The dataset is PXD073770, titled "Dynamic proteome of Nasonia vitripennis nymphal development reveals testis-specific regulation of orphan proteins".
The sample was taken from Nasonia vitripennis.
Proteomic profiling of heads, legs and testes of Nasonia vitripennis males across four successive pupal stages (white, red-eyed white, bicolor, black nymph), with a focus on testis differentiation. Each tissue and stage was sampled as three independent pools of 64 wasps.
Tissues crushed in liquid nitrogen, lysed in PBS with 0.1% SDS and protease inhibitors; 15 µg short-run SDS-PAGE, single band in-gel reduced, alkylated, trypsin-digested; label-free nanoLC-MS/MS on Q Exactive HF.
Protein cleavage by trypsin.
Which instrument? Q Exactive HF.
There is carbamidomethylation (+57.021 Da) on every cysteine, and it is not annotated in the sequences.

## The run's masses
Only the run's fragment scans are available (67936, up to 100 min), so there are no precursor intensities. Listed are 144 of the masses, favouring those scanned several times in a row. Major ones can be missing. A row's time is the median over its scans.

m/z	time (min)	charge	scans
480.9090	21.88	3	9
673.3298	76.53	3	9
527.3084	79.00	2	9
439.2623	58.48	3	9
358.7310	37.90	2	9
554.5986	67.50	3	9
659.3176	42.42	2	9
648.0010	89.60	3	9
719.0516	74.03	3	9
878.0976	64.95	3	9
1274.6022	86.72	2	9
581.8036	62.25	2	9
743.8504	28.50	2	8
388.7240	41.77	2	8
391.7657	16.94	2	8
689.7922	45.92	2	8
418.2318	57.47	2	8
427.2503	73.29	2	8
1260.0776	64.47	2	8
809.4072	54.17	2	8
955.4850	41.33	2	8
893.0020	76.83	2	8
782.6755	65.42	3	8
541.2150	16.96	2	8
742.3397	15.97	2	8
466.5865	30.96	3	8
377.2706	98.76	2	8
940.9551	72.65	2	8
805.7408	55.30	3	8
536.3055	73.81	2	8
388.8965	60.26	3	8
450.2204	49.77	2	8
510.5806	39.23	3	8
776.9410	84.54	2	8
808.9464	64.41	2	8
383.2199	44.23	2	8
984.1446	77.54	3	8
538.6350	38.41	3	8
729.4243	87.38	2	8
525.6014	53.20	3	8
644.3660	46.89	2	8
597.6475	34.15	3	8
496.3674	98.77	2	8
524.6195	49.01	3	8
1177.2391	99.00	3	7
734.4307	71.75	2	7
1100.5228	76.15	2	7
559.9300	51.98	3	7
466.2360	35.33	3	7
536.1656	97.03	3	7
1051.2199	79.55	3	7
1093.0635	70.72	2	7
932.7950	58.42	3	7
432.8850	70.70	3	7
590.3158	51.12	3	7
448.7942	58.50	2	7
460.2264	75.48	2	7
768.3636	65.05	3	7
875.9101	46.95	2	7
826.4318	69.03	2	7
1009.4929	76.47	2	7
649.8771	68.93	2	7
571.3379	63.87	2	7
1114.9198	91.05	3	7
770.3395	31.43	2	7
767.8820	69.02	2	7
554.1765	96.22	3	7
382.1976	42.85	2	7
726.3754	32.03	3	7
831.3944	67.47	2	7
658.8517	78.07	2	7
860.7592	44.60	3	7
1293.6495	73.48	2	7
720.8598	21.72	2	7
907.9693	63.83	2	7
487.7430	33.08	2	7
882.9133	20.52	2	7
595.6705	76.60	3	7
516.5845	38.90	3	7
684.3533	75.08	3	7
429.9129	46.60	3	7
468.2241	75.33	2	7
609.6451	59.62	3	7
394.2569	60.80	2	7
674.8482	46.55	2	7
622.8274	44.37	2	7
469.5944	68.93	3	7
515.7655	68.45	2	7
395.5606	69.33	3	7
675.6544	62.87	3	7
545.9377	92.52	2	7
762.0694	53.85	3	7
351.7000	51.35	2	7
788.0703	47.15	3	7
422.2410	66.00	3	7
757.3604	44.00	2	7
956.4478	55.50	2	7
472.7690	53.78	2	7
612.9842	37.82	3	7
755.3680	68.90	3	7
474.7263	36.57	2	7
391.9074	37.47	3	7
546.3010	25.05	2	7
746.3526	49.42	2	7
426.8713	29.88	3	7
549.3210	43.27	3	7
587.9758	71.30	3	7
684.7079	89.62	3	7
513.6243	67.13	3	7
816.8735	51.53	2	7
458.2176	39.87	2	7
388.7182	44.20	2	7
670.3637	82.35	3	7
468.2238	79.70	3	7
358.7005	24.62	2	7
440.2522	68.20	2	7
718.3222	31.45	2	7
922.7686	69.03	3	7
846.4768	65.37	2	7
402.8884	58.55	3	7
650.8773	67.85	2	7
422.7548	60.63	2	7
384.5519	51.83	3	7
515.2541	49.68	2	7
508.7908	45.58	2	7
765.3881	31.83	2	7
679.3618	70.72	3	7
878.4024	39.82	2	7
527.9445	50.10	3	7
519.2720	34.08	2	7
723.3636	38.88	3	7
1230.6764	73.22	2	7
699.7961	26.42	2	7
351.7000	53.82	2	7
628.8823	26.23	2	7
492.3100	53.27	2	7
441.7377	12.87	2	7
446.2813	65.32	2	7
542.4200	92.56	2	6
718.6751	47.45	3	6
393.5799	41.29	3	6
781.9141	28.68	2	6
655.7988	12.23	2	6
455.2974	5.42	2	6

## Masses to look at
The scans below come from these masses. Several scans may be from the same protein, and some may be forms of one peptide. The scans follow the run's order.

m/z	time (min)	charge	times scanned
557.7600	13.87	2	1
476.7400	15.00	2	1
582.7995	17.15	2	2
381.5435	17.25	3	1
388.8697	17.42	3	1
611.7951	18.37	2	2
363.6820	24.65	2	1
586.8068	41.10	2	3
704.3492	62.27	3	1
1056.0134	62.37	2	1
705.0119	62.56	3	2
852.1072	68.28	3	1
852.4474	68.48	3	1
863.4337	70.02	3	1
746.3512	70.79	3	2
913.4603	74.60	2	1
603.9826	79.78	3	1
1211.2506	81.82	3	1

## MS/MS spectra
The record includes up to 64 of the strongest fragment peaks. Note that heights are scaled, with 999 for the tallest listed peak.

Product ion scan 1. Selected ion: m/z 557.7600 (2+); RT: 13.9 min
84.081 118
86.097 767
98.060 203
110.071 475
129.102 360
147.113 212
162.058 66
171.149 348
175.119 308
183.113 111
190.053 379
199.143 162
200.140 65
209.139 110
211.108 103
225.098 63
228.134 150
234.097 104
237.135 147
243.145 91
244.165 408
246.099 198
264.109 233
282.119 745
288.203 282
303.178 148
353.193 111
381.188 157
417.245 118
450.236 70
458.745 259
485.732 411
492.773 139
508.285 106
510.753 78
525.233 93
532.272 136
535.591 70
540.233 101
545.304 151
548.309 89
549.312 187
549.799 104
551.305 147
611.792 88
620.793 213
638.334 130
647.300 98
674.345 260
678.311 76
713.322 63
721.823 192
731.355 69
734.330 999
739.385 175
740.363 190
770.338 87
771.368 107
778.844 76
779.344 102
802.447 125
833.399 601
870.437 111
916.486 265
Rank 1: GSHVSDDEIR
Confidence: 0.99
Peak identities:
- y1, 175.119
- y2, 288.203
- y3, 417.245
- y4, 532.272
- y5, 647.300
- y6, 734.330
- y7, 833.399
- y8(2+), 485.732
- b3, 282.119
- b4, 381.188
- b3-H2O, 264.109
- a4, 353.193
- internal HV-CO, 209.139
- internal SH, 225.098
- internal HV, 237.135
- immonium L/I, 86.097
- immonium H, 110.071

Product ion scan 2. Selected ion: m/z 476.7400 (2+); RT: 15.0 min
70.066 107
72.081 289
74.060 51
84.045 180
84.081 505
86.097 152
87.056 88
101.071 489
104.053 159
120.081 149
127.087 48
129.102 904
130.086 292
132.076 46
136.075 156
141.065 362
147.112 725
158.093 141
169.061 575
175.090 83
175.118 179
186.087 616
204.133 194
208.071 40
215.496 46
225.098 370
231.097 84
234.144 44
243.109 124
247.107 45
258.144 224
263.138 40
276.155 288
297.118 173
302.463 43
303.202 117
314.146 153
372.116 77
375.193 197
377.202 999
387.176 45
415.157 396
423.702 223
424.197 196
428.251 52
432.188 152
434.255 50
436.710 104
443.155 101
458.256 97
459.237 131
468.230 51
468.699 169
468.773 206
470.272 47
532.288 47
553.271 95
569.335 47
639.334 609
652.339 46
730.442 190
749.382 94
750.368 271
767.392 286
Rank 1: ANQYVTEK
Confidence: 0.99
Peak identities:
- y1, 147.112
- y2, 276.155
- y3, 377.202
- y5, 639.334
- y6, 767.392
- b2, 186.087
- b3, 314.146
- y1-H2O, 129.102
- y1-NH3, 130.086
- y2-H2O, 258.144
- y4-H2O, 458.256
- y6-H2O, 749.382
- y6-NH3, 750.368
- y6-H2O(2+), 375.193
- b2-NH3, 169.061
- b3-NH3, 297.118
- a2, 158.093
- precursor-NH3(2+), 468.230
- internal TE, 231.097
- internal NQ, 243.109
- internal YV, 263.138
- immonium V, 72.081
- immonium T, 74.060
- immonium E-H2O, 84.045
- immonium K-NH3, 84.081
- immonium N, 87.056
- immonium Q, 101.071
- immonium Y, 136.075

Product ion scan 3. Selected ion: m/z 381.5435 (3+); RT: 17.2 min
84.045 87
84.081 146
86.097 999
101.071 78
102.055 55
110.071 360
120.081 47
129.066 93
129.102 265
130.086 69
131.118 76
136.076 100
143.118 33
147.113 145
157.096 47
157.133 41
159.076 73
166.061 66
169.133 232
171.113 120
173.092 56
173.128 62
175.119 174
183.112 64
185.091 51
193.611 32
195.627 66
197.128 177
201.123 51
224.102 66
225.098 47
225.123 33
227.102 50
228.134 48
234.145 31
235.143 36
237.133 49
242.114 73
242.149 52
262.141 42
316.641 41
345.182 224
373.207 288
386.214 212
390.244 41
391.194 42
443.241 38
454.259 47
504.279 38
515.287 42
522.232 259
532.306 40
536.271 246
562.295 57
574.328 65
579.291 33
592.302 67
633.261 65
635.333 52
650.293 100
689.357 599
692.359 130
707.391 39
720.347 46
Rank 1: IGSPVPSDSKR
Confidence: 0.99
Peak identities:
- y1, 175.119
- y3, 390.244
- y3(2+), 195.627
- y5, 592.302
- y6, 689.357
- y6(2+), 345.182
- y8(2+), 443.241
- b2, 171.113
- b5, 454.259
- a2, 143.118
- internal GSP-H2O, 224.102
- internal GSP, 242.114
- immonium K-NH3, 84.081
- immonium L/I, 86.097
Probable co-eluting peptide: AGVYPEK, 2+, precursor 382.20. Ions: b2 129.066, y1 147.113, b3 228.134, y3 373.207, b4 391.194, y4 536.271, y6 692.359

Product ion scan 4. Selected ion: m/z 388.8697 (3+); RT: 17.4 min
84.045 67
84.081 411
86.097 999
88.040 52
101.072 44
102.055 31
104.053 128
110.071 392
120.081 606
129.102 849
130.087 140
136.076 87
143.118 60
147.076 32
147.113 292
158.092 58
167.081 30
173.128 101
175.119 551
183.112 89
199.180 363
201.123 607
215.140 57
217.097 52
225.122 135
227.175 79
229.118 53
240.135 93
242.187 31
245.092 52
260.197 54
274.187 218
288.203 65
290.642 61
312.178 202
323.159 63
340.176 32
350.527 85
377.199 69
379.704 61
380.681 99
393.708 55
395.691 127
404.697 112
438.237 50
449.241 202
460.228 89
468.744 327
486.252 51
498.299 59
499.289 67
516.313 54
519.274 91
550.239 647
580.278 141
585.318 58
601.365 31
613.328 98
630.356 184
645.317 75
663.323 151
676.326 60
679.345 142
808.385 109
Rank 1: DLKEVMHHR
Confidence: 0.99
Peak identities:
- y1, 175.119
- y2, 312.178
- y3, 449.241
- y3(2+), 225.122
- y4, 580.278
- y4(2+), 290.642
- y5, 679.345
- y5(2+), 340.176
- y6, 808.385
- y6(2+), 404.697
- y7(2+), 468.744
- y8(3+), 350.527
- b2, 229.118
- b4, 486.252
- b5, 585.318
- y1-NH3, 158.092
- y6-H2O(2+), 395.691
- y7-NH3(2+), 460.228
- a1, 88.040
- a2, 201.123
- internal LK, 242.187
- immonium E-H2O, 84.045
- immonium K-NH3, 84.081
- immonium L/I, 86.097
- immonium E, 102.055
- immonium M, 104.053
- immonium H, 110.071

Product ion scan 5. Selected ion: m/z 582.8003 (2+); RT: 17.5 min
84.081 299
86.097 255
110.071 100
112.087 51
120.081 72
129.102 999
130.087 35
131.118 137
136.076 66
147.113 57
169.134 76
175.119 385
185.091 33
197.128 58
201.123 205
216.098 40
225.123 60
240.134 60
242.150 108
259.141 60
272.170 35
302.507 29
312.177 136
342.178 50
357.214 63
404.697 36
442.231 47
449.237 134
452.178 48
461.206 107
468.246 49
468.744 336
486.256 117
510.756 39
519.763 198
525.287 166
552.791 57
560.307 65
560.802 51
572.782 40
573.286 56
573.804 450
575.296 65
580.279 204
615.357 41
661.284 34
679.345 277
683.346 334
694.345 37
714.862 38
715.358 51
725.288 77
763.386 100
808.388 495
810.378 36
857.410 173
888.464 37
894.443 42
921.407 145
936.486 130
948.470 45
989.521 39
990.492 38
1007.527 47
The same neutral mass as scan 4, in a different charge state and at about the same time. The peaks in common include scan 4's y1, y2, y3, y4, y5, y6, y6(2+) and y7(2+).
Rank 1: DLKEVMHHR
Confidence: 0.99
Peak identities:
- y1, 175.119
- y2, 312.177
- y3, 449.237
- y4, 580.279
- y5, 679.345
- y6, 808.388
- y6(2+), 404.697
- y7, 936.486
- y7(2+), 468.744
- y8(2+), 525.287
- b3, 357.214
- b4, 486.256
- b8, 990.492
- b4-H2O, 468.246
- a2, 201.123
- immonium K-NH3, 84.081
- immonium L/I, 86.097
- immonium H, 110.071
- immonium R-NH3, 112.087

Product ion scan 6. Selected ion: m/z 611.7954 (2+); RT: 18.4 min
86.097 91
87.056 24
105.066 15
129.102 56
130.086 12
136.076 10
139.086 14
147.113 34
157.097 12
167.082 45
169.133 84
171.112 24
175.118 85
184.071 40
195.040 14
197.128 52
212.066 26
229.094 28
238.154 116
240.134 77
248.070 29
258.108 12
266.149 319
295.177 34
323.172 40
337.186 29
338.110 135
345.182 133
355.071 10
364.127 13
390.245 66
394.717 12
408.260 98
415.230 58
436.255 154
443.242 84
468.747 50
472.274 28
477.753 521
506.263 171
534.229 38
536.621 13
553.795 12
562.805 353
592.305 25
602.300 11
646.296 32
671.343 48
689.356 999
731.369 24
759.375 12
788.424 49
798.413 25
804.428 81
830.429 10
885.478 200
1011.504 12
Against scan 3, this peptide measures about 79.97 Da heavier. The peaks in common include that scan's b2, y1, y3, y5, y6, y6(2+) and y8(2+). Shifted by that mass: scan 3's b5 to 534.229.
Rank 1: IGS(ph)PVPSDSKR
Confidence: 0.99
Peak identities:
- y1, 175.118
- y3, 390.245
- y5, 592.305
- y6, 689.356
- y6(2+), 345.182
- y7, 788.424
- y7(2+), 394.717
- y8, 885.478
- y8(2+), 443.242
- b2, 171.112
- b3, 338.110
- b5, 534.229
- y6-H2O, 671.343
- y9-H3PO4(2+), 477.753
- y10-H3PO4(2+), 506.263
- b3-H3PO4, 240.134
- b4-H3PO4, 337.186
- b5-H3PO4, 436.255
- precursor-H3PO4(2+), 562.805
- internal PV-CO, 169.133
- internal PV, 197.128
- internal S(ph)PV, 364.127
- immonium L/I, 86.097

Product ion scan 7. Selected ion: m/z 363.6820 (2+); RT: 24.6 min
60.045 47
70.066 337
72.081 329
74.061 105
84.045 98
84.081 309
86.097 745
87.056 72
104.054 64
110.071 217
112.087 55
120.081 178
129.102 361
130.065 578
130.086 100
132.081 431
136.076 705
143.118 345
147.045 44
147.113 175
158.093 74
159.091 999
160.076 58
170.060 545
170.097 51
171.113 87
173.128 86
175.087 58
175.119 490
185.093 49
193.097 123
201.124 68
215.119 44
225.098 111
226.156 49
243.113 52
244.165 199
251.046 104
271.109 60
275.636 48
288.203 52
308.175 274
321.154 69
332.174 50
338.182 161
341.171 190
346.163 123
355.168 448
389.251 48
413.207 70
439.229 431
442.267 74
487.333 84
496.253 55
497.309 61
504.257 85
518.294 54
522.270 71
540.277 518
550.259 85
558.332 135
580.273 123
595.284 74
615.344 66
Rank 1: unassigned

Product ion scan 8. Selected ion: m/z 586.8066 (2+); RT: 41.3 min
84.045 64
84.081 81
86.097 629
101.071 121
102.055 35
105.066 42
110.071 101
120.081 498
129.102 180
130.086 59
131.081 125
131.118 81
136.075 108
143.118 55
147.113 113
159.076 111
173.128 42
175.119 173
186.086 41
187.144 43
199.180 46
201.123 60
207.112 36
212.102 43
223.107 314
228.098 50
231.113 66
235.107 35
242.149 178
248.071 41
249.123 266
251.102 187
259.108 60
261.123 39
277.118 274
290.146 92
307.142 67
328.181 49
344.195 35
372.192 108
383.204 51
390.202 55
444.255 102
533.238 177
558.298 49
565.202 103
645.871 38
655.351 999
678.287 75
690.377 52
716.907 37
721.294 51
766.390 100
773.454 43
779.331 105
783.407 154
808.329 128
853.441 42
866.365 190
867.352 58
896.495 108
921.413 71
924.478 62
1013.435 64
Rank 1: EFLQPNPTAR
Confidence: 0.99
Peak identities:
- y1, 175.119
- y4, 444.255
- y5, 558.298
- y6, 655.351
- y6(2+), 328.181
- y7, 783.407
- y8, 896.495
- b2, 277.118
- b3, 390.202
- y7-NH3, 766.390
- y7-H2O(2+), 383.204
- b2-H2O, 259.108
- b3-H2O, 372.192
- a1, 102.055
- a2, 249.123
- internal PN, 212.102
- internal LQ, 242.149
- immonium E-H2O, 84.045
- immonium L/I, 86.097
- immonium Q, 101.071
- immonium F, 120.081
Probable co-eluting peptide: SAFSTLCDDR, 2+, precursor 586.25. Ions: b2 159.076, y2 290.146, y4 565.202, y5 678.287, y6 779.331, y7 866.365, y8 1013.435

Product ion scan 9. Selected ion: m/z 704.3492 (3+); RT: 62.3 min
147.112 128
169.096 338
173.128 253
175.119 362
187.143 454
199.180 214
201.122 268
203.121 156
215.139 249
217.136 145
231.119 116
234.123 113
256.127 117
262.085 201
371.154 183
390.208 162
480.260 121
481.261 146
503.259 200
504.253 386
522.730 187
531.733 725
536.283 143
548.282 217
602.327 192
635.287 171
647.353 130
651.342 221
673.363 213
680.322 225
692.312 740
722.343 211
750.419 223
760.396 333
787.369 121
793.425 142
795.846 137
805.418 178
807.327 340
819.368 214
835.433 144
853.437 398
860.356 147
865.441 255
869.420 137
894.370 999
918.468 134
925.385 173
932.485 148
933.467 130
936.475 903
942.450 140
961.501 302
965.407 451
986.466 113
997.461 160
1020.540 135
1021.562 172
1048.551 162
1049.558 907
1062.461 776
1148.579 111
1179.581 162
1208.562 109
Rank 1: TLADLHVDALPASDGMNGASR
Confidence: 0.90
Peak identities:
- y1, 175.119
- y4, 390.208
- y5, 504.253
- y6, 635.287
- y7, 692.312
- y9, 894.370
- y10, 965.407
- y11, 1062.461
- y11(2+), 531.733
- b2, 215.139
- b6, 651.342
- b7, 750.419
- b8, 865.441
- b9, 936.475
- b10, 1049.558
- y11-H2O(2+), 522.730
- b9-H2O, 918.468
- a2, 187.143
- a10, 1021.562
- internal PA, 169.096
- internal PAS, 256.127
- internal PASD, 371.154

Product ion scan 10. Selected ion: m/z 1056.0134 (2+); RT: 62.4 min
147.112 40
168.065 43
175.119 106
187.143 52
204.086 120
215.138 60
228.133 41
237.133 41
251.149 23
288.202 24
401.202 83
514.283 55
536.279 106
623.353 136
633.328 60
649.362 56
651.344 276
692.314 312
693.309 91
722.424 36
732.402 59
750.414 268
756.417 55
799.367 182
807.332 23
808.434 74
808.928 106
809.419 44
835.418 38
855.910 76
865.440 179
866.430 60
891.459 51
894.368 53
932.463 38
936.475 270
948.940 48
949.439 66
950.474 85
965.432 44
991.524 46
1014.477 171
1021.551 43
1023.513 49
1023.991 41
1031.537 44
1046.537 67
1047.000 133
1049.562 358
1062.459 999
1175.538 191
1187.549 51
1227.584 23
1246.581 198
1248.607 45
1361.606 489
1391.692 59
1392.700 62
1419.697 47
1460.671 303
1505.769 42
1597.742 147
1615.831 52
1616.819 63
The same neutral mass as scan 9, at another charge and at about the same time. Shared peaks include scan 9's b7, b8, b9, b10, y1, y7, y9 and y11.
Rank 1: TLADLHVDALPASDGMNGASR
Confidence: 0.99
Peak identities:
- y1, 175.119
- y7, 692.314
- y8, 807.332
- y9, 894.368
- y11, 1062.459
- y12, 1175.538
- y13, 1246.581
- y14, 1361.606
- y15, 1460.671
- y16, 1597.742
- y16(2+), 799.367
- y17(2+), 855.910
- y19(2+), 948.940
- b2, 215.138
- b4, 401.202
- b5, 514.283
- b6, 651.344
- b7, 750.414
- b8, 865.440
- b9, 936.475
- b10, 1049.562
- b14, 1419.697
- b6-H2O, 633.328
- b7-H2O, 732.402
- b10-H2O, 1031.537
- a2, 187.143
- a6, 623.353
- precursor-H2O(2+), 1047.000
- internal HV, 237.133
- internal LH, 251.149
- y19(2+) 13C, 949.439

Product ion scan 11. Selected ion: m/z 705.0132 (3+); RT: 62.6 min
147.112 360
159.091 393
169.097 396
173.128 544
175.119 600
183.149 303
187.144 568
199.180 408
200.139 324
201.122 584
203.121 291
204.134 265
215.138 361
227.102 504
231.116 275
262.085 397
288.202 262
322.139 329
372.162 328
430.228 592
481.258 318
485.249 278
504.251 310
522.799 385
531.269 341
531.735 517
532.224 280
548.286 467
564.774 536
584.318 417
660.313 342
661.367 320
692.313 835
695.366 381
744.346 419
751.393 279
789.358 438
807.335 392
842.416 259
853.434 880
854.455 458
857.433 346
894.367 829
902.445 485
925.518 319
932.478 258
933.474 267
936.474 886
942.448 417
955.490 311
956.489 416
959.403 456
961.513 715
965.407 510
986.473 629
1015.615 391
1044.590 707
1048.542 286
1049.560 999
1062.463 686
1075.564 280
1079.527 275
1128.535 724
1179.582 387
Rank 1: TLADLHVDALPASDGMNGASR at M+2
Confidence: 0.90
Peak identities:
- y1, 175.119
- y5, 504.251
- y7, 692.313
- y8, 807.335
- y9, 894.367
- y10, 965.407
- y11, 1062.463
- y11(2+), 531.735
- b2, 215.138
- b9, 936.474
- b10, 1049.560
- a2, 187.144

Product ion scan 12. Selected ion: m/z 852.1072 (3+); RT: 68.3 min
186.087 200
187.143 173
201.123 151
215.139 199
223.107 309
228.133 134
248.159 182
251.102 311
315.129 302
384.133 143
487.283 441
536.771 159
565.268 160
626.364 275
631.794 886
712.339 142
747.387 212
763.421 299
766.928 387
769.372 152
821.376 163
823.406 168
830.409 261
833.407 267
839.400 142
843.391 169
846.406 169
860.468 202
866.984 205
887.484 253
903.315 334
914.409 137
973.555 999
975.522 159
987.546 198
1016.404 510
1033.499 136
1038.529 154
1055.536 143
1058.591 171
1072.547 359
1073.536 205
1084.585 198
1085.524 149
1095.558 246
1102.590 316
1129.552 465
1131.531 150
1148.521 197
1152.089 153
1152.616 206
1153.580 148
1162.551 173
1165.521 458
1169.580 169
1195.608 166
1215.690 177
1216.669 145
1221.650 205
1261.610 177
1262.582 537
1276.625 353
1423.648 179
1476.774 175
Rank 1: YSLDDNIKQNFLEPLHHLQTK at M+1
Confidence: 0.98
Peak identities:
- y2, 248.159
- y5, 626.364
- y6, 763.421
- y8, 973.555
- y8(2+), 487.283
- y9, 1102.590
- y10, 1215.690
- y12, 1476.774
- y14(2+), 866.984
- y18(2+), 1095.558
- y19(2+), 1152.089
- y20(2+), 1195.608
- b2, 251.102
- b7, 821.376
- b14(2+), 839.400
- b19(2+), 1153.580
- y9-H2O, 1084.585
- b14-H2O(2+), 830.409
- a2, 223.107

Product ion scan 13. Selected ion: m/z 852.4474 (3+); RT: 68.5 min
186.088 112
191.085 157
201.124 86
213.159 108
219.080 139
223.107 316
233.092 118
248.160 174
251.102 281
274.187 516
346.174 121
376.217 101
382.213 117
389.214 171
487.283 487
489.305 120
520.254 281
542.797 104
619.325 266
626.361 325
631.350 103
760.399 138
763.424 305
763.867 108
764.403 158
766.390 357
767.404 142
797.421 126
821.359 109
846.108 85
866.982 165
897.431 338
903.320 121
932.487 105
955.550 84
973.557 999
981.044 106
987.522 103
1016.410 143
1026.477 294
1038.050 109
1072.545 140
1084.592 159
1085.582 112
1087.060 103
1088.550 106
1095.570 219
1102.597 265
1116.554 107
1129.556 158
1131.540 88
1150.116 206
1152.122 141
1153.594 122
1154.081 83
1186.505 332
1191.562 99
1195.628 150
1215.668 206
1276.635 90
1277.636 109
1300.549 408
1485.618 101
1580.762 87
Rank 1: YSLDDNIKQNFLEPLHHLQTK at M+2
Confidence: 0.99
Peak identities:
- y2, 248.160
- y3, 376.217
- y4, 489.305
- y5, 626.361
- y6, 763.424
- y6(2+), 382.213
- y8, 973.557
- y8(2+), 487.283
- y9, 1102.597
- y10, 1215.668
- y14(2+), 866.982
- y17(2+), 1038.050
- y18(2+), 1095.570
- y19(2+), 1152.122
- y20(2+), 1195.628
- y20(3+), 797.421
- b2, 251.102
- b7, 821.359
- b10, 1191.562
- b13, 1580.762
- b19(2+), 1153.594
- y8-H2O, 955.550
- y9-H2O, 1084.592
- y9-NH3, 1085.582
- y9-H2O(2+), 542.797
- y18-NH3(2+), 1087.060
- b2-H2O, 233.092
- b3-H2O, 346.174
- a2, 223.107
- precursor-NH3(3+), 846.108
- internal SL, 201.124

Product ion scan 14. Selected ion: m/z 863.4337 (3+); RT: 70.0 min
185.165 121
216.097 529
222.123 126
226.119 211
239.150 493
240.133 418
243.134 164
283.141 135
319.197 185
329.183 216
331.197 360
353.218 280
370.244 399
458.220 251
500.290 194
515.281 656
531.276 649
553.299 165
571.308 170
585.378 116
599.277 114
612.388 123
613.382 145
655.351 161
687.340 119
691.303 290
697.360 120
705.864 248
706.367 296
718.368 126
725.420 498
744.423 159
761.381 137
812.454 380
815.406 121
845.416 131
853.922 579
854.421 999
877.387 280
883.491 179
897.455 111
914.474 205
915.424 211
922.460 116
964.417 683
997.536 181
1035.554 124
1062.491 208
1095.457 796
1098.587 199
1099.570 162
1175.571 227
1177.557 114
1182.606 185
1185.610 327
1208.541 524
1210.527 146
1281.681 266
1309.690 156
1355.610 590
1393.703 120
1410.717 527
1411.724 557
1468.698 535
Rank 1: SQLELFSAGNQPQSTNASPLPSPSK at M+3
Confidence: 0.95
Peak identities:
- y3, 331.197
- y5, 515.281
- y7, 725.420
- y8, 812.454
- y9, 883.491
- y10, 997.536
- y11, 1098.587
- y12, 1185.610
- y14, 1410.717
- y14(2+), 705.864
- b2, 216.097
- b3, 329.183
- b4, 458.220
- b5, 571.308
- b6, 718.368
- b11, 1175.571
- y14-NH3, 1393.703
- y14-NH3(2+), 697.360
- y15-NH3(2+), 761.381
- b5-H2O, 553.299
- internal PQSTNA, 599.277
- y14(2+) 13C, 706.367
- y14 13C, 1411.724

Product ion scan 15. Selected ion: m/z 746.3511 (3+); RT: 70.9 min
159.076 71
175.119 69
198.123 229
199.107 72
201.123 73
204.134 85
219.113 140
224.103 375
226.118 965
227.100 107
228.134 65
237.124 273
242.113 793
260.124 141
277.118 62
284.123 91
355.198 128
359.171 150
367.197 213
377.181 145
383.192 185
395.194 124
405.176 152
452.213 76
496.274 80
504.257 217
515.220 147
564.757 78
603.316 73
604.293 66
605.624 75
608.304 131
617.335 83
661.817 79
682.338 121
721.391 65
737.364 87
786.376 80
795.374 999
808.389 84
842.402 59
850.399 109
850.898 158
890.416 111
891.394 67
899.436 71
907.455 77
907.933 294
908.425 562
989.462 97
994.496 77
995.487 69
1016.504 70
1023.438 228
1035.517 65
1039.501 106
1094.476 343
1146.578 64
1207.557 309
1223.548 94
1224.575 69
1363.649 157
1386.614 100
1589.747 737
Rank 1: ASTYPQPEGVLADCMLHYGK
Confidence: 0.99
Peak identities:
- y2, 204.134
- y3, 367.197
- y4, 504.257
- y5, 617.335
- y8, 1023.438
- y9, 1094.476
- y10, 1207.557
- y12, 1363.649
- y14, 1589.747
- y14(2+), 795.374
- y16(2+), 907.933
- y17(2+), 989.462
- b2, 159.076
- b3, 260.124
- y7-NH3, 891.394
- y14-H2O(2+), 786.376
- y15-H2O(2+), 850.399
- y15-NH3(2+), 850.898
- b3-H2O, 242.113
- b4-H2O, 405.176
- internal PQ-CO, 198.123
- internal PE-CO, 199.107
- internal PQ, 226.118
- internal PE, 227.100
- internal PEG, 284.123
- internal PEGV, 383.192
- internal PQPE, 452.213
- internal PEGVL, 496.274
- internal PQPEGV, 608.304

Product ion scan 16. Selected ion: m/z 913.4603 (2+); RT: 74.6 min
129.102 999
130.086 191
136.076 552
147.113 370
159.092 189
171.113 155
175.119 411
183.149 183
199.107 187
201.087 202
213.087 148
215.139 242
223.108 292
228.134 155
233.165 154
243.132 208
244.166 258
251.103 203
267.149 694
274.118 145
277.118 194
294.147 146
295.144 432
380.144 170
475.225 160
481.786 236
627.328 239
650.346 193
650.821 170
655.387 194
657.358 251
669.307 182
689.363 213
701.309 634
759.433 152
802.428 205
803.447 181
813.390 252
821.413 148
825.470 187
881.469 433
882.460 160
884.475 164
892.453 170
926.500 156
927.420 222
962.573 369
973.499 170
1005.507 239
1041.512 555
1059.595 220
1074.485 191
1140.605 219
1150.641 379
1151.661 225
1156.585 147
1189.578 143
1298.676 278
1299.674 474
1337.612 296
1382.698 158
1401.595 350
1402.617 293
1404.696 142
Rank 1: KTDVTFELVEELQM(ox)K
Confidence: 0.90
Peak identities:
- y1, 147.113
- y2, 294.147
- y7, 892.453
- y11, 1382.698
- b7, 821.413
- y1-H2O, 129.102
- y1-NH3, 130.086
- y2-NH3, 277.118
- precursor-CH4SO(2+), 881.469

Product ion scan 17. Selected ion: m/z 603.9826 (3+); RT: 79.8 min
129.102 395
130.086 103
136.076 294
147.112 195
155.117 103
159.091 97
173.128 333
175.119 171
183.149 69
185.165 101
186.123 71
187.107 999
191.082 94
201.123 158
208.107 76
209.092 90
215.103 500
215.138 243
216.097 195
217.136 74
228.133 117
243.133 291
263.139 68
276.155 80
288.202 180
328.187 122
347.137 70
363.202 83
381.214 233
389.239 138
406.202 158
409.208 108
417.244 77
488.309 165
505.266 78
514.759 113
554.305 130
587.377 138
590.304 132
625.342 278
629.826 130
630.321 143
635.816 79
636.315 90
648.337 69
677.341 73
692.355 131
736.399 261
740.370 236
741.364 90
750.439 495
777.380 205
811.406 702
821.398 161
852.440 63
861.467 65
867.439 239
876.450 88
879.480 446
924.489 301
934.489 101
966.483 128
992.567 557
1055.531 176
Rank 1: KTDVTFELVEELQMK
Confidence: 0.90
Peak identities:
- y1, 147.112
- y5, 648.337
- y6, 777.380
- y7, 876.450
- b6, 692.355
- b7, 821.398
- b8, 934.489
- y1-H2O, 129.102
- y1-NH3, 130.086
- y5-H2O, 630.321
Probable co-eluting peptide: QPSILSQMIADAHEIR, 3+, precursor 603.65. Ions: y1 175.119, y2 288.202, y3 417.244, y4 554.305, y5 625.342, y6 740.370, y7 811.406, y8 924.489, y9 1055.531

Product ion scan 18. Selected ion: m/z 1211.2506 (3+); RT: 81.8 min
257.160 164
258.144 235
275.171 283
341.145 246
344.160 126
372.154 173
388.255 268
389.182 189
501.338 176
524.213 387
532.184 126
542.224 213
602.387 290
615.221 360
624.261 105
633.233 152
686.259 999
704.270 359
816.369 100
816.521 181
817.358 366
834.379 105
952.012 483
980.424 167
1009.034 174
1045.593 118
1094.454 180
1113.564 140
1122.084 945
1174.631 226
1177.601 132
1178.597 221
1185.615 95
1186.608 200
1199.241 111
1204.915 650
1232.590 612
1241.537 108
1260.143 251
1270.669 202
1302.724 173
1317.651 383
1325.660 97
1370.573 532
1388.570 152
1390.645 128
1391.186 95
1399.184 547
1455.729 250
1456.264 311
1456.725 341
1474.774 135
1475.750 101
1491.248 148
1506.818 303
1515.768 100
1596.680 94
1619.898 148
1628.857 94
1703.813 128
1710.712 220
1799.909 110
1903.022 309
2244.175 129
Rank 1: QPYCTALYDFEPENPGELGFKENDTITLIQK at M+1
Confidence: 0.99
Peak identities:
- y2, 275.171
- y3, 388.255
- y4, 501.338
- y5, 602.387
- y7, 816.521
- y9, 1045.593
- y10, 1174.631
- y11, 1302.724
- y13, 1506.818
- y14, 1619.898
- y17, 1903.022
- y17(2+), 952.012
- y18(2+), 1009.034
- y20(2+), 1122.084
- y21(2+), 1186.608
- y22(2+), 1260.143
- y23(2+), 1317.651
- y24(2+), 1399.184
- y25(2+), 1455.729
- y26(2+), 1491.248
- b3, 389.182
- b7, 834.379
- b11, 1388.570
- y2-H2O, 257.160
- y2-NH3, 258.144
- y20-NH3(2+), 1113.564
- y21-H2O(2+), 1177.601
- b3-NH3, 372.154
- b4-NH3, 532.184
- b5-NH3, 633.233
- b6-NH3, 704.270
- b7-H2O, 816.369
- b7-NH3, 817.358
- b8-NH3, 980.424
- b9-H2O, 1094.454
- b10-H2O, 1241.537
- b11-H2O, 1370.573
- b13-H2O, 1596.680
- b14-H2O, 1710.712
- precursor-H2O(3+), 1204.915
- internal PEN, 341.145
- internal PENPGE, 624.261

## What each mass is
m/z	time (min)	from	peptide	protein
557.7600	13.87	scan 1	GSHVSDDEIR	Endophilin-A (A0A7M7Q316)
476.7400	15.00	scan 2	ANQYVTEK	Endophilin-A (A0A7M7Q316)
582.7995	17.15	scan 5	DLKEVMHHR	Endophilin-A (A0A7M7Q316)
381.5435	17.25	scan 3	IGSPVPSDSKR	Endophilin-A (A0A7M7Q316)
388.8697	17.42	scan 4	DLKEVMHHR	Endophilin-A (A0A7M7Q316)
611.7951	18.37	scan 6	IGS(ph)PVPSDSKR	Endophilin-A (A0A7M7Q316)
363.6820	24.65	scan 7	unknown	-
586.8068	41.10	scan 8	EFLQPNPTAR	Endophilin-A (A0A7M7Q316)
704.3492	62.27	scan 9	TLADLHVDALPASDGMNGASR	Endophilin-A (A0A7M7Q316)
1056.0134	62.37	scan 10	TLADLHVDALPASDGMNGASR	Endophilin-A (A0A7M7Q316)
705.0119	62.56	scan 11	TLADLHVDALPASDGMNGASR at M+2	Endophilin-A (A0A7M7Q316)
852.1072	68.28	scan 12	YSLDDNIKQNFLEPLHHLQTK at M+1	Endophilin-A (A0A7M7Q316)
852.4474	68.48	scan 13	YSLDDNIKQNFLEPLHHLQTK at M+2	Endophilin-A (A0A7M7Q316)
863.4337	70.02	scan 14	SQLELFSAGNQPQSTNASPLPSPSK at M+3	Endophilin-A (A0A7M7Q316)
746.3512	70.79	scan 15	ASTYPQPEGVLADCMLHYGK	Endophilin-A (A0A7M7Q316)
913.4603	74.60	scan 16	KTDVTFELVEELQM(ox)K	Endophilin-A (A0A7M7Q316)
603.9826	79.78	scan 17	KTDVTFELVEELQMK	Endophilin-A (A0A7M7Q316)
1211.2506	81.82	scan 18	QPYCTALYDFEPENPGELGFKENDTITLIQK at M+1	Endophilin-A (A0A7M7Q316)

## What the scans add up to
- Scans 1, 2, 3, 4, 5, 6, 8, 9, 10, 11, 12, 13, 14, 15, 16, 17 and 18: 11 peptides of Endophilin-A (A0A7M7Q316). These scans cover residues 13-20, 39-53, 56-65, 83-102, 129-158, 178-187, 262-318 and 330-360 of its 389 residues.